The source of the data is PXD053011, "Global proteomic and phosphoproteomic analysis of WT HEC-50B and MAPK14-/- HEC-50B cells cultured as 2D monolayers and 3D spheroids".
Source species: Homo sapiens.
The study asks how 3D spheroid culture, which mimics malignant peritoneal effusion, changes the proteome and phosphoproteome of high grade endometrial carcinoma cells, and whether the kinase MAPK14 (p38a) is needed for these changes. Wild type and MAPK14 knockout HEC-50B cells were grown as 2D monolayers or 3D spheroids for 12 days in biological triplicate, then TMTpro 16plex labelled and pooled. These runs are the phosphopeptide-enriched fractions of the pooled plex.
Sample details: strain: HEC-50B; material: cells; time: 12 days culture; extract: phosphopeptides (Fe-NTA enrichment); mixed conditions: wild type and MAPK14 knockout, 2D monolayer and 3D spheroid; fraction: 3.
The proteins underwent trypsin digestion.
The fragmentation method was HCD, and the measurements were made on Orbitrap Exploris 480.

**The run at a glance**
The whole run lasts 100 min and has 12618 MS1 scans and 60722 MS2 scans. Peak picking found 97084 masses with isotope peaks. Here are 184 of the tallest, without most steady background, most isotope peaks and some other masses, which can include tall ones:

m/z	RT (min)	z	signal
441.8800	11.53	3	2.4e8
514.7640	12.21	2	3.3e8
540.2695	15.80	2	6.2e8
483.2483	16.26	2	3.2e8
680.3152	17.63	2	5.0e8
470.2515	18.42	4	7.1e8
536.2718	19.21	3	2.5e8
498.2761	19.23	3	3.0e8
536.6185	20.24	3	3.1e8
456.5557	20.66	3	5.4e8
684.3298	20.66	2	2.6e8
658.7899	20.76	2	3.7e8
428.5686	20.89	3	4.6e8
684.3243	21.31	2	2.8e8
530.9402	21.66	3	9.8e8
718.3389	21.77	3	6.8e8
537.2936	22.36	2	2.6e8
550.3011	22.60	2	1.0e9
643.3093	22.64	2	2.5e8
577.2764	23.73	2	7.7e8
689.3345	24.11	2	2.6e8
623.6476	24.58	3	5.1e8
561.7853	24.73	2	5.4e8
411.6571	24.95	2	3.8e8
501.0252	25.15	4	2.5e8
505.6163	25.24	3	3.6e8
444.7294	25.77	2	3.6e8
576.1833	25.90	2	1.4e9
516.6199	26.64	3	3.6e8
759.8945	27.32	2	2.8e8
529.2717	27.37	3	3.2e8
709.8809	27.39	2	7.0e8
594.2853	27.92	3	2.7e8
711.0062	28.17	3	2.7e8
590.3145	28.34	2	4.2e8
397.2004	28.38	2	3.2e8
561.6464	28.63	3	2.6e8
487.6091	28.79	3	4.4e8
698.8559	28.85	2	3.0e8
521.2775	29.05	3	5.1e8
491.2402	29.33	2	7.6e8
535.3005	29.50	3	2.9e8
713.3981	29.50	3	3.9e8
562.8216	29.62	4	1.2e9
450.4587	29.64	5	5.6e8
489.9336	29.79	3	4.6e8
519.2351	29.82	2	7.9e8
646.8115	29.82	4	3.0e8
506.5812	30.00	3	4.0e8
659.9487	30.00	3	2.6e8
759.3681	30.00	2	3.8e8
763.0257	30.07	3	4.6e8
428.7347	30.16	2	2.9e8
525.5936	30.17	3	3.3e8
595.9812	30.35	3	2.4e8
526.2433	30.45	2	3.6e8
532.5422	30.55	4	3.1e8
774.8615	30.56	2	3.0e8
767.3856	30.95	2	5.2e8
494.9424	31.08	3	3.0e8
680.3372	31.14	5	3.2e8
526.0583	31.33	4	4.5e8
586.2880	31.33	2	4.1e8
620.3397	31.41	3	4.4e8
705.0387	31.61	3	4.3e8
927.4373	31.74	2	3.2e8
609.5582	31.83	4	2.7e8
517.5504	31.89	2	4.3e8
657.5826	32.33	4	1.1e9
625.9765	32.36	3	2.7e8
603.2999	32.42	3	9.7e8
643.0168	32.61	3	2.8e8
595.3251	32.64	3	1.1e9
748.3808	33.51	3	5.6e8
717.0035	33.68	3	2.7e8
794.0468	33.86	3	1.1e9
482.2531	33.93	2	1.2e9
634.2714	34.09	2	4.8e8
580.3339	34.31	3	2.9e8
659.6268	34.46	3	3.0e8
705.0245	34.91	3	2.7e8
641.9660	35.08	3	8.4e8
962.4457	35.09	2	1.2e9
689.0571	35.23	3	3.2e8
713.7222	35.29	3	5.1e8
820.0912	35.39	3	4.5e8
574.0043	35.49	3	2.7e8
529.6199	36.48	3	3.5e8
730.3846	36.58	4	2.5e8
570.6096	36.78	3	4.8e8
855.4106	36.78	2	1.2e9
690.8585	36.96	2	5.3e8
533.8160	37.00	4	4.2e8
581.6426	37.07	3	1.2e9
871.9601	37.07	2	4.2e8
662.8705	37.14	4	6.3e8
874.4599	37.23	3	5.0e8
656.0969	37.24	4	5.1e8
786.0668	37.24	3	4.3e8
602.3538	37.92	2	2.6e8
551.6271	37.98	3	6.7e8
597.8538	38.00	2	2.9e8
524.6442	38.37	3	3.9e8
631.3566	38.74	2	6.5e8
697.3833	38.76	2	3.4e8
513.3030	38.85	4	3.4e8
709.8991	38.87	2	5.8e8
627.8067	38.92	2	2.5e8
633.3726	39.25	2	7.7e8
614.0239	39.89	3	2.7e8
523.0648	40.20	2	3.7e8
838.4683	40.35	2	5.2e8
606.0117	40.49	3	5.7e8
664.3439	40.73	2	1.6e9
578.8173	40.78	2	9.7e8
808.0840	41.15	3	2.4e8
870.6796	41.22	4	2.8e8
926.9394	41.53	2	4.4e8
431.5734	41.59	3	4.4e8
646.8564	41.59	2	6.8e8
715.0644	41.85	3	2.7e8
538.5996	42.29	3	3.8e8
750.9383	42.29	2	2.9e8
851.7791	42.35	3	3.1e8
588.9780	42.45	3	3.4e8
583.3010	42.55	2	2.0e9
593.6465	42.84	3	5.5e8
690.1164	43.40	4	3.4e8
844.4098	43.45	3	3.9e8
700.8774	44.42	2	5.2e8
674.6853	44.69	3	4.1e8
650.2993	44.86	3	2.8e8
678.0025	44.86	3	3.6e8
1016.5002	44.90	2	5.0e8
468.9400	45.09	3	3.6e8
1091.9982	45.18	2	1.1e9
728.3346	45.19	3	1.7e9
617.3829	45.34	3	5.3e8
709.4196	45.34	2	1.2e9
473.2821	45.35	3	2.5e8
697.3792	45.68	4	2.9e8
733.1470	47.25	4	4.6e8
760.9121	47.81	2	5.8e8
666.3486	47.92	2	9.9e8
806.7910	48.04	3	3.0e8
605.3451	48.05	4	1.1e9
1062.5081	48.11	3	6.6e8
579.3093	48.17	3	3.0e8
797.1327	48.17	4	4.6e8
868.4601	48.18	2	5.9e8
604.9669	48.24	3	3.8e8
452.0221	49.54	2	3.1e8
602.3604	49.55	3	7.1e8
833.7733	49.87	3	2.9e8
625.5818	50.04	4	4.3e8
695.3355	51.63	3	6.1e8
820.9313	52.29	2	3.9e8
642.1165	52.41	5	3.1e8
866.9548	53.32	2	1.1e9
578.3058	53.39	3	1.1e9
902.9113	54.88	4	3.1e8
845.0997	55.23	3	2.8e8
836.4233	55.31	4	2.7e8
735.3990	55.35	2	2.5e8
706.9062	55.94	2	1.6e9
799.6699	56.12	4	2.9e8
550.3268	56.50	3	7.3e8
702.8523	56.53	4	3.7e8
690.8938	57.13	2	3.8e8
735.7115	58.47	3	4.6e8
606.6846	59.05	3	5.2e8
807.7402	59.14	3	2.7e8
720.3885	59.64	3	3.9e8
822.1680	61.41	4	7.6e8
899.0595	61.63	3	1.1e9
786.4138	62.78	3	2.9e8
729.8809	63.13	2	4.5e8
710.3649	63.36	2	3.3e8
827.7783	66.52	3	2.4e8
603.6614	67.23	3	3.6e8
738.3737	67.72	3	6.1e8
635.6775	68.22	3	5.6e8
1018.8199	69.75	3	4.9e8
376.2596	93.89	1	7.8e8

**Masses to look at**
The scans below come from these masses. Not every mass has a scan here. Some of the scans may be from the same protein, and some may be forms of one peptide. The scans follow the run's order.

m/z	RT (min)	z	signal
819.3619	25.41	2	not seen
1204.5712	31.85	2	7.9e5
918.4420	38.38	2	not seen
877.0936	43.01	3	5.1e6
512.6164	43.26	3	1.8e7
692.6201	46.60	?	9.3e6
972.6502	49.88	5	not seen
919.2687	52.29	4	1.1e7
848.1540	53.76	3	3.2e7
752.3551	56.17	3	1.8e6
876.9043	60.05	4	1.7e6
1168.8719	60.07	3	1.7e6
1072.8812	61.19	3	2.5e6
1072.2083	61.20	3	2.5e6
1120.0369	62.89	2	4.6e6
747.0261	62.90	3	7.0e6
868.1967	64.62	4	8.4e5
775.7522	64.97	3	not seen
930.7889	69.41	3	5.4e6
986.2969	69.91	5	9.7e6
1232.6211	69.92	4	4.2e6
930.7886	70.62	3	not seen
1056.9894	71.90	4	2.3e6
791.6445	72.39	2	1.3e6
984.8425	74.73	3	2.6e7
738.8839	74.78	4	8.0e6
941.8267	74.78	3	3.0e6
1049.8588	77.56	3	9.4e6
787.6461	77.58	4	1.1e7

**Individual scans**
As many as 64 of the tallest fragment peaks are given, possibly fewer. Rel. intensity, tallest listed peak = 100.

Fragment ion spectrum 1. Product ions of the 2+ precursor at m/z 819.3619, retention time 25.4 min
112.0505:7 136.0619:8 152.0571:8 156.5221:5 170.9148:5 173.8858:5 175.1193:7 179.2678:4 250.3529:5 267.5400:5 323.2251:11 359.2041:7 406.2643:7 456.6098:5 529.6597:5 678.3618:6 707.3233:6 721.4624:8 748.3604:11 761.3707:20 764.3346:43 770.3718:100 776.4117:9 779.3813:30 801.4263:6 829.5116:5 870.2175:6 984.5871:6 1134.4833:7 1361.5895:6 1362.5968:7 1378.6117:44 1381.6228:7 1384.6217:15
Fragment assignments: 175.12: y1, 359.20: y3, 707.32: y6, 764.33: y7, 406.26: b1, 1134.48: y11-H3PO4, 776.41: b5-H3PO4, 770.37: prec-H3PO4++
Leading candidate: (tmtpro)-TVS(ph)SDGC(cam)STPSR, low; (tmtpro)-TVSS(ph)DGC(cam)STPSR, low
The site of the modification is ambiguous.
From: TP53-binding protein 1 (TP53BP1, Q12888)

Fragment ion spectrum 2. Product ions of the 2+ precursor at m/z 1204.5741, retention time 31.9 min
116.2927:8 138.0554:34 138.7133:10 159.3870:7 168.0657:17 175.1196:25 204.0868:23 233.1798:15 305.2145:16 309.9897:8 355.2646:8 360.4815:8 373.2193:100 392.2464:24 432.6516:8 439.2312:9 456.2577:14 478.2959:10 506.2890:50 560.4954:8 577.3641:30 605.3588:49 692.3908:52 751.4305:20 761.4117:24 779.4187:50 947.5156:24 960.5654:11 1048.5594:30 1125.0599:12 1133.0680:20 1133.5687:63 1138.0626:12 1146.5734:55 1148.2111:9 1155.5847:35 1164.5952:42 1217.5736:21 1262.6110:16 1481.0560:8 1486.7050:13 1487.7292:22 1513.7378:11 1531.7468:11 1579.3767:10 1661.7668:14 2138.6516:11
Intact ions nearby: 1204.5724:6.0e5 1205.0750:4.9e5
Fragment assignments: 175.12: y1, 373.22: y3, 392.25: b1, 506.29: b2, 605.36: b3, 692.39: b4, 779.42: b5, 947.52: b7, 1048.56: b8, 456.26: y4-H3PO4, 761.41: b5-H2O, 478.30: a2, 577.36: a3, 751.43: a5, 305.21: intact tag
Leading candidate: (tmtpro)-SNVSSPATPTASSSSSTT(ph)PTR with an M+1 precursor, high
From: TP53-binding protein 1 (TP53BP1, Q12888)

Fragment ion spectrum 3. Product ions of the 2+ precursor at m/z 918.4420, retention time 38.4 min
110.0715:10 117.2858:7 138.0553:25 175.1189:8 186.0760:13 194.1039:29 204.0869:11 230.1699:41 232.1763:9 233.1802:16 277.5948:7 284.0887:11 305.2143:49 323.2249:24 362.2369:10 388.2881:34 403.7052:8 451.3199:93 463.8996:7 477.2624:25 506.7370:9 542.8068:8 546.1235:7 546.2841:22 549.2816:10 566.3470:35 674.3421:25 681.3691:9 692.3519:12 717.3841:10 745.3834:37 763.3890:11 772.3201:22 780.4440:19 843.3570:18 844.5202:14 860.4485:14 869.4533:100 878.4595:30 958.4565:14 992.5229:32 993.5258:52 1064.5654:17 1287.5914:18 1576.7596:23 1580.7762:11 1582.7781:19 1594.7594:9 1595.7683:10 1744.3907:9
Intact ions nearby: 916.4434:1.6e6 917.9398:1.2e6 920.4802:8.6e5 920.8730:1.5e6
Fragment assignments: 451.32: y1, 566.35: y2, 681.37: y3, 780.44: y4, 992.52: y6, 362.24: b1, 477.26: b2, 772.32: b5, 843.36: b6, 546.28: b3-H3PO4, 674.34: b5-H3PO4, 745.38: b6-H3PO4, 305.21: intact tag, 993.53: y6 13C
Leading candidate: (tmtpro)-GDS(ph)GAAPDVDDK(tmtpro) with an M+1 precursor, very high
From: TP53-binding protein 1 (TP53BP1, Q12888)

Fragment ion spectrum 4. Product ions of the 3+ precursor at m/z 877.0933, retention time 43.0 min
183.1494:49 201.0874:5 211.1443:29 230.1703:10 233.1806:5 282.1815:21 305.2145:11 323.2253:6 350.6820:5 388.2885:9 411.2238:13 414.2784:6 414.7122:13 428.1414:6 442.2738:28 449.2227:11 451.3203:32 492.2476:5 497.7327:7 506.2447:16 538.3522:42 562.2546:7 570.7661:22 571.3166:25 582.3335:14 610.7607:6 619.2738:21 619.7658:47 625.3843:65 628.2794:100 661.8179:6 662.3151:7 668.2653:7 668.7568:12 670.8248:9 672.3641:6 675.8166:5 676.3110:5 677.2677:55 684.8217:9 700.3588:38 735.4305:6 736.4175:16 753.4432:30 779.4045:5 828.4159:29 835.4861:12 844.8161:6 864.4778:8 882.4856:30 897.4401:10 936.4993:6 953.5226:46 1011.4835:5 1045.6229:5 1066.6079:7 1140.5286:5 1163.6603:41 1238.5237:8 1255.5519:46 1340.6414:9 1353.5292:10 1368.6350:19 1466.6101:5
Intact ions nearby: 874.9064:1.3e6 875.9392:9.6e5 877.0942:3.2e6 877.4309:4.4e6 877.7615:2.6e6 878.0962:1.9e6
Fragment assignments: 451.32: y1, 538.35: y2, 625.38: y3, 753.44: y4, 882.49: y5, 953.52: y6, 1066.61: y7, 1163.66: y8, 582.33: y8++, 442.27: b1, 571.32: b2, 700.36: b3, 350.68: b3++, 828.42: b4, 414.71: b4++, 1353.53: b8, 677.27: b8++, 1466.61: b9, 735.43: y4-H2O, 736.42: y4-NH3, 864.48: y5-H2O, 936.50: y6-NH3, 897.44: b5-H3PO4, 449.22: b5-H3PO4++, 1011.48: b6-H3PO4, 506.24: b6-H3PO4++, 1140.53: b7-H3PO4, 570.77: b7-H3PO4++, 1255.55: b8-H3PO4, 628.28: b8-H3PO4++, 668.27: b8-H2O++, 668.76: b8-NH3++, 1368.64: b9-H3PO4, 684.82: b9-H3PO4++, 414.28: a1, 672.36: a3, 183.15: internal-IP-CO, 201.09: internal-AE, 211.14: internal-IP, 282.18: internal-PIA, 411.22: internal-PIAE, 305.21: intact tag
Leading candidate: (tmtpro)-HEEQS(ph)NEDIPIAEQSSK(tmtpro), very high
From: TP53-binding protein 1 (TP53BP1, Q12888)

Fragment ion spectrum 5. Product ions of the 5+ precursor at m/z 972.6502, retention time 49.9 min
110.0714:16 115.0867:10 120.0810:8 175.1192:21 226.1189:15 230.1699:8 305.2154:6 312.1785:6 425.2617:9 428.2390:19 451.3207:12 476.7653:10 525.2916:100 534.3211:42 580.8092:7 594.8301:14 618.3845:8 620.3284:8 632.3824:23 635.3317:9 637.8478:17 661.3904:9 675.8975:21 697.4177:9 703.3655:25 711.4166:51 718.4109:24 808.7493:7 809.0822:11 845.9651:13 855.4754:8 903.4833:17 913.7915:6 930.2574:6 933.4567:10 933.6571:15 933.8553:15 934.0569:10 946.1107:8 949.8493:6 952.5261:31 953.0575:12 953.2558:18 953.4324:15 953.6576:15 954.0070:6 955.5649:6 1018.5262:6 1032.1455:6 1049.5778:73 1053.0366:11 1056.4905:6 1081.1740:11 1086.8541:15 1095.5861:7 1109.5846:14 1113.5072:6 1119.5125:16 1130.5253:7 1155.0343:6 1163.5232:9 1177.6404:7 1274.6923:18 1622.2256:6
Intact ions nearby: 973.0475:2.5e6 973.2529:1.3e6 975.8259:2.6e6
Fragment assignments: 175.12: y1, 312.18: y2, 425.26: y3, 661.39: y5, 718.41: y6, 855.48: y7, 428.24: y7++, 952.53: y8, 476.77: y8++, 1049.58: y9, 525.29: y9++, 1177.64: y10, 1274.69: y11, 637.85: y11++, 703.37: y12++, 1056.49: y18++, 635.33: b4, 534.32: b5++, 632.38: b7++, 675.90: b8++, 711.42: b9++, 845.97: b12++, 903.48: b13++, 954.01: b14++, 1018.53: b15++, 580.81: y10-NH3++, 1155.03: y20-H3PO4++, 1053.04: b16-H3PO4++, 1109.58: b17-H3PO4++, 953.06: prec-H3PO4^5, 226.12: internal-PQ, 110.07: Imm-H, 120.08: Imm-F, 305.22: intact tag, 953.26: prec-H3PO4^5 13C
Leading candidate: (tmtpro)-GSGEK(tmtpro)PVSAPGDDTES(ph)LHS(ph)QGEEEFDMPQPPHGHVLHR, high
From: TP53-binding protein 1 (TP53BP1, Q12888)

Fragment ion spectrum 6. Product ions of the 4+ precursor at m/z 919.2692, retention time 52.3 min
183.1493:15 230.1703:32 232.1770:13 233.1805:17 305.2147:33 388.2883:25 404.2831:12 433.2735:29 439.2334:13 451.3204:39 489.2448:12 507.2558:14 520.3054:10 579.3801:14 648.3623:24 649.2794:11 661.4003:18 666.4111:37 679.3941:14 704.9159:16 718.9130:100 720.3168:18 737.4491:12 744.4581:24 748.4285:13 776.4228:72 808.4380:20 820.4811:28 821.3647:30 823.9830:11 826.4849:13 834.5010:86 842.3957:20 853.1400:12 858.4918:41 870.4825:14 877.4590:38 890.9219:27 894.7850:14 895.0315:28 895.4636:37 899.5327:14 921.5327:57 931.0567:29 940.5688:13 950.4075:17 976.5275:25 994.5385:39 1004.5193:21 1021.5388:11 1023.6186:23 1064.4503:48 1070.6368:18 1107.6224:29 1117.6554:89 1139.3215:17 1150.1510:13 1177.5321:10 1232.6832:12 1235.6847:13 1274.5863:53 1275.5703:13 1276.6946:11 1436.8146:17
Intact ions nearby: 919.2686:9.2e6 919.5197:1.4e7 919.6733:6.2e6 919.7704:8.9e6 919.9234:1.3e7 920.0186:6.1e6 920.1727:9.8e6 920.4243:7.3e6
Fragment assignments: 451.32: y1, 579.38: y2, 666.41: y3, 737.45: y4, 834.50: y5, 921.53: y6, 1117.66: y8, 1232.68: y9, 931.06: y12++, 433.27: b1, 520.31: b2, 648.36: b3, 776.42: b4, 1004.52: b6, 1436.81: b7, 718.91: b7++, 823.98: b9++, 853.14: b14+++, 1070.64: y15-H3PO4++, 858.49: b10-H3PO4++, 748.43: a4, 976.53: a6, 661.40: internal-PMK(tmtpro), 744.46: internal-PVK(tmtpro)D, 305.21: intact tag
Leading candidate: (tmtpro)-QSQQPMK(tmtpro)PIS(ph)PVK(tmtpro)DPVSPASQK(tmtpro), very high
From: TP53-binding protein 1 (TP53BP1, Q12888)

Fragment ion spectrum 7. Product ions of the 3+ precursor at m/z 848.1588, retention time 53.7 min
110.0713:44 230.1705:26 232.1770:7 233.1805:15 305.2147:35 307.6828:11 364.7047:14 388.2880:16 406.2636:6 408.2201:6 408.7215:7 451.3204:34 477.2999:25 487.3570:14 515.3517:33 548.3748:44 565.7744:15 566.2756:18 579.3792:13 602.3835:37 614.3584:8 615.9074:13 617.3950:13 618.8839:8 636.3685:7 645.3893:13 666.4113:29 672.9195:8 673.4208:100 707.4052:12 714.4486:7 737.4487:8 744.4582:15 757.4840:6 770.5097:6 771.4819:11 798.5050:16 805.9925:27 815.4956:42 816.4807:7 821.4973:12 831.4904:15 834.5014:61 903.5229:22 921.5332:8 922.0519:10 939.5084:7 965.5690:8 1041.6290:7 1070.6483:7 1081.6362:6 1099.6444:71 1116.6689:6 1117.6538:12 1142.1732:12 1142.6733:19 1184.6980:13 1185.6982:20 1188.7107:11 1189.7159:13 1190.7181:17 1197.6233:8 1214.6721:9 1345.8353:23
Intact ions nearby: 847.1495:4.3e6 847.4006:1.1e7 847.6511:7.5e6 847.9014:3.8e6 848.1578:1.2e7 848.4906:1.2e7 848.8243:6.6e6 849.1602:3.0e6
Against scan 6, this peptide measures about 1131.59 Da lighter. The peaks in common include that scan's y1, y2, y3, y4 and y5.
Fragment assignments: 451.32: y1, 579.38: y2, 666.41: y3, 737.45: y4, 834.50: y5, 1197.62: y8, 515.35: b2, 602.38: b3, 798.51: b5, 615.91: b6++, 1345.84: b7, 673.42: b7++, 771.48: b9++, 1099.64: y8-H3PO4, 1214.67: y9-H3PO4, 922.05: y12-H3PO4++, 965.57: y13-H3PO4++, 805.99: b10-H3PO4++, 487.36: a2, 770.51: a5, 815.50: prec-H3PO4+++, 645.39: internal-K(tmtpro)DP, 744.46: internal-PVK(tmtpro)D, 305.21: intact tag
Leading candidate: (tmtpro)-PISPVK(tmtpro)DPVS(ph)PASQK(tmtpro), very high
From: TP53-binding protein 1 (TP53BP1, Q12888)

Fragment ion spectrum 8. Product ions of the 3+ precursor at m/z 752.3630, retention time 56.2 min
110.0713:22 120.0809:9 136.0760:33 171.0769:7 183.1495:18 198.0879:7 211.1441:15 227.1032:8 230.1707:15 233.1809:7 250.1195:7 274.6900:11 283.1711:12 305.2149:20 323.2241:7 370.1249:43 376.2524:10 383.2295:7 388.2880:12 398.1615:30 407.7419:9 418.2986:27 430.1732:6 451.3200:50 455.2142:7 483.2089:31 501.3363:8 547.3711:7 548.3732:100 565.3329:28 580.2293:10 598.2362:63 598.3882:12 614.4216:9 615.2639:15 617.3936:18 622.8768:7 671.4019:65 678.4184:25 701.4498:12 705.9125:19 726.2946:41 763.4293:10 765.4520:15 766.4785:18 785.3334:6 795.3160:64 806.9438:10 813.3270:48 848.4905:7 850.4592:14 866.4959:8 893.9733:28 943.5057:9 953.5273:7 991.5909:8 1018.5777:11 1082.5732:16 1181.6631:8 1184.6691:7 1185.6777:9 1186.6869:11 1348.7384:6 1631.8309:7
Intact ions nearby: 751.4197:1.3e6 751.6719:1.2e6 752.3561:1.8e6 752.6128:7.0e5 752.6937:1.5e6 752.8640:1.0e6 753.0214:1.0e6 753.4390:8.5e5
Fragment assignments: 451.32: y1, 548.37: y2, 274.69: y2++, 418.30: b1, 565.33: b2, 678.42: b3, 765.45: b4, 866.50: b5, 953.53: b6, 1082.57: b7, 617.39: y3-H3PO4, 501.34: b2-CH4SO, 614.42: b3-CH4SO, 701.45: b4-CH4SO, 848.49: b5-H2O, 1018.58: b7-CH4SO, 136.08: Imm-Y, 305.21: intact tag
Leading candidate: (tmtpro)-LM(ox)LSTSEYS(ph)QS(ph)PK(tmtpro), moderate; (tmtpro)-LM(ox)LSTSEY(ph)SQS(ph)PK(tmtpro), very low
The site of the modification is ambiguous.
From: TP53-binding protein 1 (TP53BP1, Q12888)

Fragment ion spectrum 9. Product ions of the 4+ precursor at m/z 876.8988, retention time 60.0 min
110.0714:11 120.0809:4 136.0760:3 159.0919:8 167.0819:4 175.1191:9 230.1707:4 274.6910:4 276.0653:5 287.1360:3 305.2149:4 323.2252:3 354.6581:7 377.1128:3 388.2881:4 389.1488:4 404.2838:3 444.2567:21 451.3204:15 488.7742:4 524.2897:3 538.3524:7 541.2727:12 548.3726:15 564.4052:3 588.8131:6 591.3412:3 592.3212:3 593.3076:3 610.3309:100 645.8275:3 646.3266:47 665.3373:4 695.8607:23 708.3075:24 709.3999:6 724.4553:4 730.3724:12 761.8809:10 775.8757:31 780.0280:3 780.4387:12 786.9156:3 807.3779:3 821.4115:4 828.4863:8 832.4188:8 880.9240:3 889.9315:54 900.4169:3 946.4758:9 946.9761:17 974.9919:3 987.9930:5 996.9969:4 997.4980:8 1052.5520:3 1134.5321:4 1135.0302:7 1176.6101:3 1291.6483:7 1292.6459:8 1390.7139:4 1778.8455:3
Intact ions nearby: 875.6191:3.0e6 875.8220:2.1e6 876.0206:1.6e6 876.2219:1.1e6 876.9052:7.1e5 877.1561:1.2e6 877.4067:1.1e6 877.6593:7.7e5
Fragment assignments: 175.12: y1, 444.26: y4, 708.31: y6, 354.66: y6++, 807.38: y7, 488.77: b6++, 524.29: b7++, 1176.61: b8, 588.81: b8++, 1291.65: b9, 646.33: b9++, 1390.71: b10, 695.86: b10++, 775.88: b11++, 832.42: b12++, 1778.85: b13, 889.93: b13++, 946.48: b14++, 997.00: b15++, 1134.53: b17++, 610.33: y6-H3PO4, 709.40: y7-H3PO4, 780.44: y8-H3PO4, 1052.55: y11-H3PO4, 880.92: b13-H2O++, 987.99: b15-H2O++, 276.07: internal-C(cam)D, 287.14: internal-SQA, 377.11: internal-TC(cam)D, 389.15: internal-C(cam)ID, 305.21: intact tag, 946.98: b14++ 13C, 997.50: b15++ 13C, 1135.03: b17++ 13C, 1292.65: b9 13C
Leading candidate: (tmtpro)-GREETVAEDVC(cam)IDLTC(cam)DSGSQAVPS(ph)PATR, high
From: TP53-binding protein 1 (TP53BP1, Q12888)

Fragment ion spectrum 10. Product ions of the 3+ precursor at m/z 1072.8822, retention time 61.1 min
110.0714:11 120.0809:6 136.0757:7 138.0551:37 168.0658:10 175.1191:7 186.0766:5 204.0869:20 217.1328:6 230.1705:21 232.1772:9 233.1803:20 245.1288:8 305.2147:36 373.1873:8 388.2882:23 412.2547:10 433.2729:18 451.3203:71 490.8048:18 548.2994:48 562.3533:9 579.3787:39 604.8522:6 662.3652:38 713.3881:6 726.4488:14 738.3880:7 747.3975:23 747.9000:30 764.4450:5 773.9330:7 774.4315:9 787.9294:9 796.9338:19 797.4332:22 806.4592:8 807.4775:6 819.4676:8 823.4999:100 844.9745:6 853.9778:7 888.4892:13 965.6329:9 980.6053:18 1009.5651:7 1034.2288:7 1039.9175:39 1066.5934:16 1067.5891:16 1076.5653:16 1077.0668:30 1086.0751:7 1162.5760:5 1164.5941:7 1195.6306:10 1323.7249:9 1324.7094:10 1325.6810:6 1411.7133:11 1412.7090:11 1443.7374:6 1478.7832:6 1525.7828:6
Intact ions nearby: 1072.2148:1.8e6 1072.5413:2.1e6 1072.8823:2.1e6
Fragment assignments: 451.32: y1, 579.38: y2, 726.45: y3, 823.50: y4, 412.25: y4++, 1009.57: y6, 1066.59: y7, 1195.63: y8, 1411.71: y10, 433.27: b1, 548.30: b2, 980.61: b3, 490.80: b3++, 604.85: b5++, 1323.72: b6, 662.37: b6++, 562.35: y2-NH3, 747.40: b8-H3PO4++, 796.93: b9-H3PO4++, 217.13: internal-PF-CO, 245.13: internal-PF, 373.19: internal-PFQ, 120.08: Imm-F, 305.21: intact tag, 747.90: b8-H3PO4++ 13C, 797.43: b9-H3PO4++ 13C, 1067.59: y7 13C, 1412.71: y10 13C
Leading candidate: (tmtpro)-QDK(tmtpro)PMDTS(ph)VLSEEGGEPFQK(tmtpro) with an M+2 precursor, moderate; (tmtpro)-QDK(tmtpro)PMDT(ph)SVLSEEGGEPFQK(tmtpro) with an M+2 precursor, very low
The site of the modification is ambiguous.
From: TP53-binding protein 1 (TP53BP1, Q12888)

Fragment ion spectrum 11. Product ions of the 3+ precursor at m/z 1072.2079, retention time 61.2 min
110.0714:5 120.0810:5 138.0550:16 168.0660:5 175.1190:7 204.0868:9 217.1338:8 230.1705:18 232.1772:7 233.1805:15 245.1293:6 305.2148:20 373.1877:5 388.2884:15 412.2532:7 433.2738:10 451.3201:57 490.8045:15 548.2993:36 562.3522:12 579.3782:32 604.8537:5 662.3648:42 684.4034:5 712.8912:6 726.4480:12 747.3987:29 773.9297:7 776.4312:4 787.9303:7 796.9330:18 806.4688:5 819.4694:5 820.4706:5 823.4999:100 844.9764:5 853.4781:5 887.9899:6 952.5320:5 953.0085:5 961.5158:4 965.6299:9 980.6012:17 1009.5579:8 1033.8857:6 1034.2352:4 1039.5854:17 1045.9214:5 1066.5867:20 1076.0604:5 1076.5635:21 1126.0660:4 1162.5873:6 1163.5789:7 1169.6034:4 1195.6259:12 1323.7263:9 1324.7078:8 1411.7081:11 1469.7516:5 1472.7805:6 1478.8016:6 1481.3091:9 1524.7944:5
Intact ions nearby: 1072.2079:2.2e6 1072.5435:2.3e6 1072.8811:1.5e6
Fragment assignments: 451.32: y1, 579.38: y2, 726.45: y3, 823.50: y4, 412.25: y4++, 1009.56: y6, 1066.59: y7, 1195.63: y8, 1411.71: y10, 1524.79: y11, 433.27: b1, 548.30: b2, 980.60: b3, 490.80: b3++, 604.85: b5++, 1323.73: b6, 662.36: b6++, 712.89: b7++, 562.35: y2-NH3, 806.47: y4-NH3, 747.40: b8-H3PO4++, 796.93: b9-H3PO4++, 853.48: b10-H3PO4++, 961.52: b12-H3PO4++, 217.13: internal-PF-CO, 245.13: internal-PF, 373.19: internal-PFQ, 776.43: internal-DK(tmtpro)PM, 120.08: Imm-F, 305.21: intact tag
Leading candidate: (tmtpro)-QDK(tmtpro)PMDTS(ph)VLSEEGGEPFQK(tmtpro), high; (tmtpro)-QDK(tmtpro)PMDT(ph)SVLSEEGGEPFQK(tmtpro), very low
The site of the modification is ambiguous.
From: TP53-binding protein 1 (TP53BP1, Q12888)

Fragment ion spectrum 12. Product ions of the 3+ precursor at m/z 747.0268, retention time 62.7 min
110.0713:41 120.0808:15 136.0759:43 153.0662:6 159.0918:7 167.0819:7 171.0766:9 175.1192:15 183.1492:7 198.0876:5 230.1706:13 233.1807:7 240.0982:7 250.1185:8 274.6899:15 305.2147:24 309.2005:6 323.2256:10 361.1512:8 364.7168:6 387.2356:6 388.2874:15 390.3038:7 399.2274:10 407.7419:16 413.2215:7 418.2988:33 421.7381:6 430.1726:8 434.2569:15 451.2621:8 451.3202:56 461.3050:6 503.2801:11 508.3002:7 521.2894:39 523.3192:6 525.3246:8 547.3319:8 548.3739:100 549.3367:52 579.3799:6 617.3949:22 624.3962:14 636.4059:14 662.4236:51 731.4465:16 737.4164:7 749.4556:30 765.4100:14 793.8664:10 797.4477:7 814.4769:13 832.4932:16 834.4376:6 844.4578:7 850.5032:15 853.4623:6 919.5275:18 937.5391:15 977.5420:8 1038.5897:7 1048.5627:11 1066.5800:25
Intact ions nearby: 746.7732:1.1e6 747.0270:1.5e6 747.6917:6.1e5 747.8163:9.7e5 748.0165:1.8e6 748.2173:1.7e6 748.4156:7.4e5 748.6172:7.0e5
Fragment assignments: 451.32: y1, 548.37: y2, 274.69: y2++, 418.30: b1, 549.34: b2, 662.42: b3, 749.46: b4, 850.50: b5, 937.54: b6, 1066.58: b7, 617.39: y3-H3PO4, 309.20: y3-H3PO4++, 731.45: b4-H2O, 832.49: b5-H2O, 919.53: b6-H2O, 1048.56: b7-H2O, 390.30: a1, 1038.59: a7, 136.08: Imm-Y, 305.21: intact tag
Leading candidate: (tmtpro)-LMLSTSEYS(ph)QS(ph)PK(tmtpro), high; (tmtpro)-LMLSTSEY(ph)SQS(ph)PK(tmtpro), very low
The site of the modification is ambiguous.
From: TP53-binding protein 1 (TP53BP1, Q12888)

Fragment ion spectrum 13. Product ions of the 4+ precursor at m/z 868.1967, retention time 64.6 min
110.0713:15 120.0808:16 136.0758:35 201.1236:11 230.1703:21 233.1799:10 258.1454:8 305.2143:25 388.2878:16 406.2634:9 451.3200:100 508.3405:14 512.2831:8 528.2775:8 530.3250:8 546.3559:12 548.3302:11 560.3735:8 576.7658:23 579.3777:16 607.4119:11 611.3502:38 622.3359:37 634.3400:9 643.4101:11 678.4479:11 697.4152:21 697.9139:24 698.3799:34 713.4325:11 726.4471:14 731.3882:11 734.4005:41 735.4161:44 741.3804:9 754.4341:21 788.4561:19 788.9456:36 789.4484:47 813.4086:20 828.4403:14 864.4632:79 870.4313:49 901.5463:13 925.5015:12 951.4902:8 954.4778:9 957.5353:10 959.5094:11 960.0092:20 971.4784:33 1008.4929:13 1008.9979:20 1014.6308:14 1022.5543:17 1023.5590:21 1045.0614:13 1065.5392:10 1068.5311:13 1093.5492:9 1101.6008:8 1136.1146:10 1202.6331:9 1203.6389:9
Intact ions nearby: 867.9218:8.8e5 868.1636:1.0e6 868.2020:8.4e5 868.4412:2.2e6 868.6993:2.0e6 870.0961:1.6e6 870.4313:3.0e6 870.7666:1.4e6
Fragment assignments: 451.32: y1, 611.35: y2, 698.38: y3, 813.41: y4, 870.43: y5, 971.48: y6, 406.26: b1, 622.34: b3, 735.42: b4, 864.46: b5, 697.42: b7++, 754.43: b8++, 1008.49: b12++, 1093.55: b14++, 788.95: b9-H3PO4++, 959.51: b12-H3PO4++, 201.12: internal-LS, 258.15: internal-GLS, 305.21: intact tag, 697.91: b7++ 13C, 789.45: b9-H3PO4++ 13C, 960.01: b12-H3PO4++ 13C, 1009.00: b12++ 13C
Leading candidate: (tmtpro)-TSEIEPK(tmtpro)NS(ph)PEDLGLSLTGDSC(cam)K(tmtpro), very high
From: TP53-binding protein 1 (TP53BP1, Q12888)

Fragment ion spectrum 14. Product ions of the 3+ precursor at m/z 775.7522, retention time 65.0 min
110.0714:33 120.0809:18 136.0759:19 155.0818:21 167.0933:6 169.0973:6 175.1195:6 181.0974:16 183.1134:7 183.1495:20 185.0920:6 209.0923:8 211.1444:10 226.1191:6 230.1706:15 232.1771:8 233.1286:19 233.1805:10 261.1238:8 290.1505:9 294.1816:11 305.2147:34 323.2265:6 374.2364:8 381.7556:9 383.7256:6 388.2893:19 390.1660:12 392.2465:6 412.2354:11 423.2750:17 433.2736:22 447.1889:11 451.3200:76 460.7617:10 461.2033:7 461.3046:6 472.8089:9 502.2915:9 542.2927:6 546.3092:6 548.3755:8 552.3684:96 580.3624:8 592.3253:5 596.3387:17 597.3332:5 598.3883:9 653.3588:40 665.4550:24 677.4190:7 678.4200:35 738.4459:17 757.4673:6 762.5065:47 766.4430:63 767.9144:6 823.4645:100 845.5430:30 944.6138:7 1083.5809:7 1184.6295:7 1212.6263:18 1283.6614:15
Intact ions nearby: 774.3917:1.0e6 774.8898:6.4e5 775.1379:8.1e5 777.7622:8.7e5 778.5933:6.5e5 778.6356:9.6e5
Fragment assignments: 451.32: y1, 552.37: y2, 665.46: y3, 762.51: y4, 381.76: y4++, 433.27: b1, 596.34: b2, 653.36: b3, 766.44: b4, 823.46: b5, 1083.58: b7, 1212.63: b8, 1283.66: b9, 845.54: y5-H3PO4, 423.28: y5-H3PO4++, 944.61: y6-H3PO4, 472.81: y6-H3PO4++, 738.45: a4, 1184.63: a8, 155.08: internal-GP, 183.15: internal-PL-CO, 211.14: internal-PL, 233.13: internal-PY-CO, 261.12: internal-PY, 390.17: internal-PYE, 447.19: internal-GPYE, 461.20: internal-PYEA, 136.08: Imm-Y, 305.21: intact tag
Leading candidate: (tmtpro)-QYGLGPYEAVT(ph)PLTK(tmtpro), very high
From: TP53-binding protein 1 (TP53BP1, Q12888)

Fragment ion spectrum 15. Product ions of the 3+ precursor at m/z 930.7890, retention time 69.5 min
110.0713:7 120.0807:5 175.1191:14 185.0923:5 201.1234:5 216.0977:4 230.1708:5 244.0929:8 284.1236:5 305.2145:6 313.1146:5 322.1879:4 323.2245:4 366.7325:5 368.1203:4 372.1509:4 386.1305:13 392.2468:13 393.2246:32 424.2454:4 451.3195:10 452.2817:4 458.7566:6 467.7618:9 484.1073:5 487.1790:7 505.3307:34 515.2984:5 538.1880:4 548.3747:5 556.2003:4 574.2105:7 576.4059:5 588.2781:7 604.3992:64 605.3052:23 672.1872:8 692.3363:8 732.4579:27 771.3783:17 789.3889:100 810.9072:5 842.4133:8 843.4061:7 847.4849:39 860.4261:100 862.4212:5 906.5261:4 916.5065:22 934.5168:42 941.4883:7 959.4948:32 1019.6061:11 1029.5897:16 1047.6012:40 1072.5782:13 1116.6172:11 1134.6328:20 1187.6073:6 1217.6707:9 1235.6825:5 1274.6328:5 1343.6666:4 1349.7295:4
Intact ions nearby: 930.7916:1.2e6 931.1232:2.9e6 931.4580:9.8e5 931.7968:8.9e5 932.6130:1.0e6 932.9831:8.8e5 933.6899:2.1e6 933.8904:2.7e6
Fragment assignments: 175.12: y1, 322.19: y2, 393.22: y3, 605.31: y5, 692.34: y6, 789.39: y7, 860.43: y8, 959.49: y9, 1072.58: y10, 1187.61: y11, 1274.63: y12, 392.25: b1, 505.33: b2, 604.40: b3, 732.46: b4, 847.48: b5, 934.52: b6, 1047.60: b7, 1134.63: b8, 1235.68: b9, 1349.73: b10, 588.28: y5-NH3, 771.38: y7-H2O, 842.41: y8-H2O, 843.41: y8-NH3, 941.49: y9-H2O, 1343.67: y13-H3PO4, 916.51: b6-H2O, 1029.59: b7-H2O, 1116.62: b8-H2O, 1217.67: b9-H2O, 576.41: a3, 906.53: a6, 1019.61: a7, 185.09: internal-PS, 201.12: internal-SL, 216.10: internal-TN, 244.09: internal-QD, 284.12: internal-PDA, 484.11: internal-NS(ph)SD, 120.08: Imm-F, 305.21: intact tag
Leading candidate: (tmtpro)-SLVQDSLSTNS(ph)SDLVAPSPDAFR, high; (tmtpro)-SLVQDSLSTNSS(ph)DLVAPSPDAFR, very low
The site of the modification is ambiguous.
From: TP53-binding protein 1 (TP53BP1, Q12888)

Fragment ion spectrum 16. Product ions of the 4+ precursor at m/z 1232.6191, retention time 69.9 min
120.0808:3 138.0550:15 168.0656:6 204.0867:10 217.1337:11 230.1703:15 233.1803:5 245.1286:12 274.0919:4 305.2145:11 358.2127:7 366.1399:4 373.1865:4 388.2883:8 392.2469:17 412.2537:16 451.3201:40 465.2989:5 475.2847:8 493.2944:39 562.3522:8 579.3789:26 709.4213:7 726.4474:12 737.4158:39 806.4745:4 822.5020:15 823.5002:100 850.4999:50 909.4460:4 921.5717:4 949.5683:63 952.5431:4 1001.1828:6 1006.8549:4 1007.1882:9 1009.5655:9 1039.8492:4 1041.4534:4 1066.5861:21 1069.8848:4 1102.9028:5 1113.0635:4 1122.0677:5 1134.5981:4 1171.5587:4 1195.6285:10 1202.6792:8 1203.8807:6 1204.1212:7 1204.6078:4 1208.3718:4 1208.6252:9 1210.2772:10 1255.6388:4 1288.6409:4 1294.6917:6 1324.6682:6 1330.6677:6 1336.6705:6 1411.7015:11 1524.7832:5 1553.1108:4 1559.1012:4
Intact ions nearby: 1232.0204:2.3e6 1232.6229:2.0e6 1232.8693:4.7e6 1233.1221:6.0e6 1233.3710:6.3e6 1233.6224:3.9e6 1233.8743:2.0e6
Relative to scan 11, this peptide measures about 1712.85 Da heavier. Recurring here: scan 11's y3, y4, y4++, y6, y7, y8, y10 and y11.
Fragment assignments: 451.32: y1, 579.38: y2, 726.45: y3, 823.50: y4, 412.25: y4++, 952.54: y5, 1009.57: y6, 1066.59: y7, 1195.63: y8, 1324.67: y9, 1411.70: y10, 1524.78: y11, 392.25: b1, 493.29: b2, 737.42: b4, 850.50: b5, 949.57: b6, 709.42: y3-NH3, 806.47: y4-NH3, 475.28: b2-H2O, 1202.68: b9-H3PO4, 1122.07: b18-H3PO4++, 465.30: a2, 562.35: a3, 822.50: a5, 921.57: a6, 217.13: internal-PF-CO, 245.13: internal-PF, 358.21: internal-PFI, 373.19: internal-PFQ, 120.08: Imm-F, 305.21: intact tag
Leading candidate: (tmtpro)-STPFIVPSS(ph)PTEQEGRQDK(tmtpro)PMDTSVLSEEGGEPFQK(tmtpro), moderate; (tmtpro)-STPFIVPS(ph)SPTEQEGRQDK(tmtpro)PMDTSVLSEEGGEPFQK(tmtpro), very low
The site of the modification is ambiguous.
From: TP53-binding protein 1 (TP53BP1, Q12888)

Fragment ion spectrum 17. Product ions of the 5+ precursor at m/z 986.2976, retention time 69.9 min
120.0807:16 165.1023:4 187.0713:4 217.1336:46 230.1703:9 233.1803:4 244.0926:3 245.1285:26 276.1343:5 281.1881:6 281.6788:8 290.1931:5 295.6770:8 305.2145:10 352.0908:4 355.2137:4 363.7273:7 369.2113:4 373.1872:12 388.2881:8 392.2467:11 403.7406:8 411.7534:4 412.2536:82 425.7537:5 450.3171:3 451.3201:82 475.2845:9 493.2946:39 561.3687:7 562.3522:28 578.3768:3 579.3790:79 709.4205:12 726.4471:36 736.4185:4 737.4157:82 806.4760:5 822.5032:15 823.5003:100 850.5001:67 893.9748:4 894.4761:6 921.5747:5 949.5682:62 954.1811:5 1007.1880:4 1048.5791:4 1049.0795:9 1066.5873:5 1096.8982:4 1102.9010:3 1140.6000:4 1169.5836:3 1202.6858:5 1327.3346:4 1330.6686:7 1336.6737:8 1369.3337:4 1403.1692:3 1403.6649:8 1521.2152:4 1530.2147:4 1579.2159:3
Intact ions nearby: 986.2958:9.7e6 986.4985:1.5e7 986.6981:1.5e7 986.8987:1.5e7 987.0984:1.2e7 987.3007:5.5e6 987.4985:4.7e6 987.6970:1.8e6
Relative to scan 11, this peptide measures about 1712.85 Da heavier. Shared peaks include that scan's y1, y2, y3, y4, y4++ and y7.
Fragment assignments: 451.32: y1, 579.38: y2, 290.19: y2++, 726.45: y3, 363.73: y3++, 823.50: y4, 412.25: y4++, 1066.59: y7, 392.25: b1, 493.29: b2, 737.42: b4, 850.50: b5, 949.57: b6, 561.37: y2-H2O, 281.68: y2-NH3++, 709.42: y3-NH3, 355.21: y3-NH3++, 806.48: y4-NH3, 403.74: y4-NH3++, 1048.58: y7-H2O, 475.28: b2-H2O, 1202.69: b9-H3PO4, 562.35: a3, 822.50: a5, 921.57: a6, 187.07: internal-EG, 217.13: internal-PF-CO, 244.09: internal-QD, 245.13: internal-PF, 276.13: internal-FQ, 352.09: internal-PSS(ph), 373.19: internal-PFQ, 120.08: Imm-F, 305.21: intact tag
Leading candidate: (tmtpro)-STPFIVPSS(ph)PTEQEGRQDK(tmtpro)PMDTSVLSEEGGEPFQK(tmtpro), low; (tmtpro)-STPFIVPS(ph)SPTEQEGRQDK(tmtpro)PMDTSVLSEEGGEPFQK(tmtpro), very low; (tmtpro)-STPFIVPSSPTEQEGRQDK(tmtpro)PMDTSVLS(ph)EEGGEPFQK(tmtpro), very low; (tmtpro)-STPFIVPSSPTEQEGRQDK(tmtpro)PMDTS(ph)VLSEEGGEPFQK(tmtpro), very low
The site of the modification is ambiguous.
From: TP53-binding protein 1 (TP53BP1, Q12888)

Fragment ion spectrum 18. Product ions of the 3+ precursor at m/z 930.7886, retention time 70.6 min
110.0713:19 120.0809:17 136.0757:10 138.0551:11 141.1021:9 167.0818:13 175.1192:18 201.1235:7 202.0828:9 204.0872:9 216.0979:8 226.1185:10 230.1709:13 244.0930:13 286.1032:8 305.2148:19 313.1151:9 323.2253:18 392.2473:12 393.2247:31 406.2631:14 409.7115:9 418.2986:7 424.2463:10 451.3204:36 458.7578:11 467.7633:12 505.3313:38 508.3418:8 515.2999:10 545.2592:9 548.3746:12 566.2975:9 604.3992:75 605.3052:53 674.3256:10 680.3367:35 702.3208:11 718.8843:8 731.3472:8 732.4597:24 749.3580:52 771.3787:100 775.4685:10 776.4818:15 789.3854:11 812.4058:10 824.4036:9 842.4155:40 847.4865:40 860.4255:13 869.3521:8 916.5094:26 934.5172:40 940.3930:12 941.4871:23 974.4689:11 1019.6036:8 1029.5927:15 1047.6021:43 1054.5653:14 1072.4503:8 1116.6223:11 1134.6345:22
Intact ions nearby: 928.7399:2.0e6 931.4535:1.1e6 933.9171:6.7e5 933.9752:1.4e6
Same precursor as scan 15. A modification may sit on another residue here, which would move the fragments between the two sites. The peaks in common include that scan's b4, b5, b6, b7, b8, y1, y3 and y5.
Fragment assignments: 175.12: y1, 393.22: y3, 605.31: y5, 869.35: y7, 940.39: y8, 392.25: b1, 505.33: b2, 604.40: b3, 732.46: b4, 847.49: b5, 934.52: b6, 1047.60: b7, 1134.63: b8, 674.33: y6-H3PO4, 771.38: y7-H3PO4, 842.42: y8-H3PO4, 941.49: y9-H3PO4, 1054.57: y10-H3PO4, 916.51: b6-H2O, 1029.59: b7-H2O, 1116.62: b8-H2O, 1019.60: a7, 201.12: internal-SL, 202.08: internal-NS, 216.10: internal-TN, 244.09: internal-QD, 120.08: Imm-F, 305.21: intact tag
Leading candidate: (tmtpro)-SLVQDSLSTNSSDLVAPS(ph)PDAFR, very high
From: TP53-binding protein 1 (TP53BP1, Q12888)

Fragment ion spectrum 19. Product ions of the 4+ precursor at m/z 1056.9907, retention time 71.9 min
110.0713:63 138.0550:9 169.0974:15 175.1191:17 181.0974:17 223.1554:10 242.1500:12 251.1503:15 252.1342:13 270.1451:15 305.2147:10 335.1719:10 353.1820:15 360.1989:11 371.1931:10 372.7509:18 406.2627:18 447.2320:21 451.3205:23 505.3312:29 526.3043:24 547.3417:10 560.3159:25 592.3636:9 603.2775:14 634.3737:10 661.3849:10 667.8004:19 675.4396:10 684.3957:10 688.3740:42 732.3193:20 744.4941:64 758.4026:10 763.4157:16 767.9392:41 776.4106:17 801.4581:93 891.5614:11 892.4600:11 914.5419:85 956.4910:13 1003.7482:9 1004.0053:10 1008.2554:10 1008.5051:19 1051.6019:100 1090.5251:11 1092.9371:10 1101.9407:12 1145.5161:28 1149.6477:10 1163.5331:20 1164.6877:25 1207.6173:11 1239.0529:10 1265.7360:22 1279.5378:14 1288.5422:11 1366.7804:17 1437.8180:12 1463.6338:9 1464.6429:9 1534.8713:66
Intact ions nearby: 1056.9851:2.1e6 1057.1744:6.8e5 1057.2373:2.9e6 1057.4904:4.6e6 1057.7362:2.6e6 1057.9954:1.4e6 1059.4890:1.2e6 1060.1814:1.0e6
Fragment assignments: 175.12: y1, 360.20: y3, 447.23: y4, 560.32: y5, 688.37: y6, 801.46: y7, 914.54: y8, 1051.60: y9, 526.30: y9++, 1164.69: y10, 1265.74: y11, 1366.78: y12, 1437.82: y13, 1534.87: y14, 767.94: y14++, 406.26: b1, 505.33: b2, 592.36: b3, 661.38: b4-H3PO4, 776.41: b5-H3PO4, 169.10: internal-PA, 223.16: internal-LH-CO, 242.15: internal-LQ, 251.15: internal-LH, 252.13: internal-PAT-H2O, 270.15: internal-PAT, 371.19: internal-PATT, 110.07: Imm-H, 305.21: intact tag
Leading candidate: (tmtpro)-TVSS(ph)DGC(cam)STPSREEGGC(cam)SLAST(ph)PATTLHLLQLSGQR, low; (tmtpro)-TVSS(ph)DGC(cam)ST(ph)PSREEGGC(cam)SLASTPATTLHLLQLSGQR, very low; (tmtpro)-TVSS(ph)DGC(cam)STPSREEGGC(cam)S(ph)LASTPATTLHLLQLSGQR, very low; (tmtpro)-TVSS(ph)DGC(cam)STPSREEGGC(cam)SLAS(ph)TPATTLHLLQLSGQR, very low
The site of the modification is ambiguous.
From: TP53-binding protein 1 (TP53BP1, Q12888), if the peptide is right

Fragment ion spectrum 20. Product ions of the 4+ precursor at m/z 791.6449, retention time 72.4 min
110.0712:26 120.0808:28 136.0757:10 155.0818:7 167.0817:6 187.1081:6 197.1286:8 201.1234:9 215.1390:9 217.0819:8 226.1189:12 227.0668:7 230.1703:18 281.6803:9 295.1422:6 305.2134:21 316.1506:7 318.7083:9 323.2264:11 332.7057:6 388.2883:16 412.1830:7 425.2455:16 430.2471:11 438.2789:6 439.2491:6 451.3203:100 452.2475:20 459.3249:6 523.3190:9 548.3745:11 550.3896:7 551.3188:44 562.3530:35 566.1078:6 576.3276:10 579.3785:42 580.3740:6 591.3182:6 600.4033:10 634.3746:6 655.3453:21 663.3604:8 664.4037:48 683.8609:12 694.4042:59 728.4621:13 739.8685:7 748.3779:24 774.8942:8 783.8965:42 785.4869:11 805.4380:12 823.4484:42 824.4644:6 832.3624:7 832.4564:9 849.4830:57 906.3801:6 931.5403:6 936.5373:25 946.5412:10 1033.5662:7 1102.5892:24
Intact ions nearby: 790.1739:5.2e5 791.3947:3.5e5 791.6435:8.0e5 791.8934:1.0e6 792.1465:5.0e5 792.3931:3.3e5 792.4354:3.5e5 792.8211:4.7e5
Fragment assignments: 451.32: y1, 579.38: y2, 694.40: y3, 823.45: y4, 936.54: y5, 452.25: b1, 551.32: b2, 664.40: b3, 849.48: b5, 946.54: b6, 1033.57: b7, 562.35: y2-NH3, 281.68: y2-NH3++, 805.44: y4-H2O, 600.40: b3-CH4SO, 728.46: b4-CH4SO, 785.49: b5-CH4SO, 832.46: b5-NH3, 1102.59: b8-H3PO4, 523.32: a2, 155.08: internal-GP, 201.12: internal-VT, 217.08: internal-TD, 226.12: internal-PQ, 316.15: internal-VTD, 412.18: internal-PQGE, 305.21: intact tag
Leading candidate: (tmtpro)-M(ox)VIQGPSS(ph)PQGEAMVTDVLEDQK(tmtpro), high
From: TP53-binding protein 1 (TP53BP1, Q12888)

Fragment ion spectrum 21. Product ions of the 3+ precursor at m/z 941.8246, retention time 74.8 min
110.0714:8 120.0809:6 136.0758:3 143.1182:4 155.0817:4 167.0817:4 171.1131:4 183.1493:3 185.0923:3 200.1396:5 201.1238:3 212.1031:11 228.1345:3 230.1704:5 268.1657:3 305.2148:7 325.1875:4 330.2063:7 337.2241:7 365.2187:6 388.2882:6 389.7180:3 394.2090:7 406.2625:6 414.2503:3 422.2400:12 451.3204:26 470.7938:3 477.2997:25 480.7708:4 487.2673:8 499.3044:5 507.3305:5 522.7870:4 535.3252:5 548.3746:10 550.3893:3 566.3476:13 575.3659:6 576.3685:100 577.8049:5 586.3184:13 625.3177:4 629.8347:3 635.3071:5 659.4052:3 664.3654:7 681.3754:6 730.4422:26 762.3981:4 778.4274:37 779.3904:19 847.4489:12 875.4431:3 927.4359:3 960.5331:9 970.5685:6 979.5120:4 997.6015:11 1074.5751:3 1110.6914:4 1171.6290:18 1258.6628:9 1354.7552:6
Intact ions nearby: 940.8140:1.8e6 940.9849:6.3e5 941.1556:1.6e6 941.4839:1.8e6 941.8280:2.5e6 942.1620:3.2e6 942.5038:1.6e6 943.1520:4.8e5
Fragment assignments: 451.32: y1, 566.35: y2, 681.38: y3, 778.43: y4, 389.72: y4++, 635.31: y8++, 406.26: b1, 477.30: b2, 576.37: b3, 730.44: b5, 997.60: b8, 1110.69: b9, 1354.76: b11, 847.45: y5-H3PO4, 960.53: y6-H3PO4, 480.77: y6-H3PO4++, 1074.58: y7-H3PO4, 1171.63: y8-H3PO4, 586.32: y8-H3PO4++, 1258.66: y9-H3PO4, 629.83: y9-H3PO4++, 548.37: a3, 143.12: internal-AV-CO, 155.08: internal-PG, 167.08: internal-SP-H2O, 171.11: internal-AV, 185.09: internal-SP, 200.14: internal-NL-CO, 201.12: internal-IS, 212.10: internal-PN, 228.13: internal-NL, 268.17: internal-AVP, 325.19: internal-PNL, 365.22: internal-PGPL, 422.24: internal-PGPLG, 535.33: internal-PGPLGI, 625.32: internal-PLGIED, 305.21: intact tag
Leading candidate: (tmtpro)-TAVPGPLGIEDISPNLS(ph)PDDK(tmtpro), very high
From: TP53-binding protein 1 (TP53BP1, Q12888)

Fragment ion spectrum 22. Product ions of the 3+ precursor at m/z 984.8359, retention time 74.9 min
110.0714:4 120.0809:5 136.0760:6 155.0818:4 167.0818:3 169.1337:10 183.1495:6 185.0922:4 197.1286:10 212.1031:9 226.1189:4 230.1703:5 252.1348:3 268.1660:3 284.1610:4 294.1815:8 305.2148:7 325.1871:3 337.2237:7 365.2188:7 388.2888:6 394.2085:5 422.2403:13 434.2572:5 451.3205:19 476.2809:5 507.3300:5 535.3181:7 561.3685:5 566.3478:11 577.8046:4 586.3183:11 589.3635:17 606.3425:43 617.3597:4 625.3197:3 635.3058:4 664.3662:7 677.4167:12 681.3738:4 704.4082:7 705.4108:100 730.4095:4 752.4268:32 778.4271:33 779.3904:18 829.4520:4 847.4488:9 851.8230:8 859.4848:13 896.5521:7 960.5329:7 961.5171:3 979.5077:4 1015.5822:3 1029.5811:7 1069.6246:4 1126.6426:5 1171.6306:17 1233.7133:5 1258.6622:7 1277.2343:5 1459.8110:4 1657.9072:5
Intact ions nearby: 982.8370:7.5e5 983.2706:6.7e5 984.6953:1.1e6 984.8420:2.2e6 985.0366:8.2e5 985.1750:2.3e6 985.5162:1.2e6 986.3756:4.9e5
Compared with scan 21, this peptide measures about 129.03 Da heavier. Shared peaks include scan 21's y1, y2, y3, y4 and y8++. Shifted by that mass: scan 21's b2 to 606.34 (b3 here), b3 to 705.41 (b4 here), b5 to 859.48 (b6 here), b8 to 1126.64 (b9 here).
Fragment assignments: 451.32: y1, 566.35: y2, 681.37: y3, 778.43: y4, 635.31: y8++, 434.26: b1, 606.34: b3, 705.41: b4, 859.48: b6, 1069.62: b8, 1126.64: b9, 847.45: y5-H3PO4, 960.53: y6-H3PO4, 1171.63: y8-H3PO4, 586.32: y8-H3PO4++, 1258.66: y9-H3PO4, 677.42: a4, 155.08: internal-PG, 167.08: internal-SP-H2O, 169.13: internal-VP-CO, 185.09: internal-SP, 197.13: internal-VP, 212.10: internal-PN, 252.13: internal-PGP, 268.17: internal-AVP, 325.19: internal-PNL, 365.22: internal-PGPL, 422.24: internal-PGPLG, 625.32: internal-PLGIED, 305.21: intact tag
Leading candidate: (tmtpro)-ETAVPGPLGIEDISPNLS(ph)PDDK(tmtpro), high
From: TP53-binding protein 1 (TP53BP1, Q12888)

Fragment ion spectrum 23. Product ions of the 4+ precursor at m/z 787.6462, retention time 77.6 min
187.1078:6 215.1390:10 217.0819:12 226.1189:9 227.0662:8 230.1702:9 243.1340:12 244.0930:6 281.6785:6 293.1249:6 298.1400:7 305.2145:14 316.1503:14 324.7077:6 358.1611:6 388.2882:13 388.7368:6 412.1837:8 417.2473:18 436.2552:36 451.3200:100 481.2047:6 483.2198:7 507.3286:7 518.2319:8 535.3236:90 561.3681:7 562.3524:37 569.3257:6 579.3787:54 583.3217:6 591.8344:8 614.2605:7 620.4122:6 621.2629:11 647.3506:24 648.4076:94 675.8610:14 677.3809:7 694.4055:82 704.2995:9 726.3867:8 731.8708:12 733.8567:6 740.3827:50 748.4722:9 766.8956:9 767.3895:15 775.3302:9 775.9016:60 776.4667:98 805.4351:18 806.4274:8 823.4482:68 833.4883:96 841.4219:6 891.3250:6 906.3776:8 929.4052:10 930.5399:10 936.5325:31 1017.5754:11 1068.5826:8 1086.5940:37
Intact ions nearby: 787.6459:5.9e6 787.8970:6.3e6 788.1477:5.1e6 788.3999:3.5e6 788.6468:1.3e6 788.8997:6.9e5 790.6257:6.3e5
Against scan 20, this peptide measures about 15.99 Da lighter. Shared peaks include that scan's y1, y2, y3, y4 and y5. Moved by the same mass: scan 20's b1 to 436.26, b2 to 535.32, b3 to 648.41, b5 to 833.49, b6 to 930.54.
Fragment assignments: 451.32: y1, 579.38: y2, 694.41: y3, 823.45: y4, 936.53: y5, 436.26: b1, 535.32: b2, 648.41: b3, 776.47: b4, 833.49: b5, 930.54: b6, 1017.58: b7, 561.37: y2-H2O, 562.35: y2-NH3, 281.68: y2-NH3++, 677.38: y3-NH3, 805.44: y4-H2O, 806.43: y4-NH3, 1086.59: b8-H3PO4, 507.33: a2, 620.41: a3, 748.47: a4, 215.14: internal-LE-CO, 217.08: internal-TD, 226.12: internal-PQ, 243.13: internal-LE, 244.09: internal-DQ, 298.14: internal-VTD-H2O, 316.15: internal-VTD, 358.16: internal-LED, 412.18: internal-PQGE, 483.22: internal-PQGEA, 614.26: internal-PQGEAM, 305.21: intact tag
Leading candidate: (tmtpro)-MVIQGPSS(ph)PQGEAMVTDVLEDQK(tmtpro), high
From: TP53-binding protein 1 (TP53BP1, Q12888)

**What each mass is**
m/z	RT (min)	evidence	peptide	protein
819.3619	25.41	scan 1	(tmtpro)-TVS(ph)SDGC(cam)STPSR (site uncertain)	TP53BP1
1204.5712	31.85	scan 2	(tmtpro)-SNVSSPATPTASSSSSTT(ph)PTR with an M+1 precursor	TP53BP1
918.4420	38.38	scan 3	(tmtpro)-GDS(ph)GAAPDVDDK(tmtpro) with an M+1 precursor	TP53BP1
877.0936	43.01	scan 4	(tmtpro)-HEEQS(ph)NEDIPIAEQSSK(tmtpro)	TP53BP1
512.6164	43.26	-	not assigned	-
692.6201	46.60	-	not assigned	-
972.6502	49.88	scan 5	(tmtpro)-GSGEK(tmtpro)PVSAPGDDTES(ph)LHS(ph)QGEEEFDMPQPPHGHVLHR	TP53BP1
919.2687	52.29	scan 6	(tmtpro)-QSQQPMK(tmtpro)PIS(ph)PVK(tmtpro)DPVSPASQK(tmtpro)	TP53BP1
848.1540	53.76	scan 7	(tmtpro)-PISPVK(tmtpro)DPVS(ph)PASQK(tmtpro)	TP53BP1
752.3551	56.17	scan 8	(tmtpro)-LM(ox)LSTSEYS(ph)QS(ph)PK(tmtpro) (site uncertain)	TP53BP1
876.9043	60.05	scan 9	(tmtpro)-GREETVAEDVC(cam)IDLTC(cam)DSGSQAVPS(ph)PATR	TP53BP1
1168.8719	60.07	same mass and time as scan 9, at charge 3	(tmtpro)-GREETVAEDVC(cam)IDLTC(cam)DSGSQAVPS(ph)PATR	TP53BP1
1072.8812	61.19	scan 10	(tmtpro)-QDK(tmtpro)PMDTS(ph)VLSEEGGEPFQK(tmtpro) with an M+2 precursor (site uncertain)	TP53BP1
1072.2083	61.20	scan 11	(tmtpro)-QDK(tmtpro)PMDTS(ph)VLSEEGGEPFQK(tmtpro) (site uncertain)	TP53BP1
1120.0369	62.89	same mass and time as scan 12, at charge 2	(tmtpro)-LMLSTSEYS(ph)QS(ph)PK(tmtpro) (site uncertain)	TP53BP1
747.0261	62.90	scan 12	(tmtpro)-LMLSTSEYS(ph)QS(ph)PK(tmtpro) (site uncertain)	TP53BP1
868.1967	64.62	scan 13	(tmtpro)-TSEIEPK(tmtpro)NS(ph)PEDLGLSLTGDSC(cam)K(tmtpro)	TP53BP1
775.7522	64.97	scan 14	(tmtpro)-QYGLGPYEAVT(ph)PLTK(tmtpro)	TP53BP1
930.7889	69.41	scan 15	(tmtpro)-SLVQDSLSTNS(ph)SDLVAPSPDAFR (site uncertain)	TP53BP1
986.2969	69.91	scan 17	(tmtpro)-STPFIVPSS(ph)PTEQEGRQDK(tmtpro)PMDTSVLSEEGGEPFQK(tmtpro) (site uncertain)	TP53BP1
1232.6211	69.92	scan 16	(tmtpro)-STPFIVPSS(ph)PTEQEGRQDK(tmtpro)PMDTSVLSEEGGEPFQK(tmtpro) (site uncertain)	TP53BP1
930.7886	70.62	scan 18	(tmtpro)-SLVQDSLSTNSSDLVAPS(ph)PDAFR	TP53BP1
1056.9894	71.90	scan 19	(tmtpro)-TVSS(ph)DGC(cam)STPSREEGGC(cam)SLAST(ph)PATTLHLLQLSGQR (only a guess)	TP53BP1, if the peptide is right
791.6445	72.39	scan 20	(tmtpro)-M(ox)VIQGPSS(ph)PQGEAMVTDVLEDQK(tmtpro)	TP53BP1
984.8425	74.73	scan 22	(tmtpro)-ETAVPGPLGIEDISPNLS(ph)PDDK(tmtpro)	TP53BP1
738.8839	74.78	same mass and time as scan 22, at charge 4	(tmtpro)-ETAVPGPLGIEDISPNLS(ph)PDDK(tmtpro)	TP53BP1
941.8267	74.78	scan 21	(tmtpro)-TAVPGPLGIEDISPNLS(ph)PDDK(tmtpro)	TP53BP1
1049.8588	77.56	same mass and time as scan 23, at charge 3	(tmtpro)-MVIQGPSS(ph)PQGEAMVTDVLEDQK(tmtpro)	TP53BP1
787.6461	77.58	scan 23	(tmtpro)-MVIQGPSS(ph)PQGEAMVTDVLEDQK(tmtpro)	TP53BP1

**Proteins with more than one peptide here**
- Scans 1, 2, 3, 4, 5, 6, 7, 8, 9, 10, 11, 12, 13, 14, 15, 16, 17, 18, 20, 21, 22 and 23: 17 peptides of TP53-binding protein 1 (TP53BP1, Q12888). These scans cover residues 218-234, 313-324, 349-407, 492-527, 606-634, 973-984, 1085-1129, 1201-1238, 1413-1434, 1599-1613 and 1631-1651 of its 1972 residues. Scan 19 may belong here too.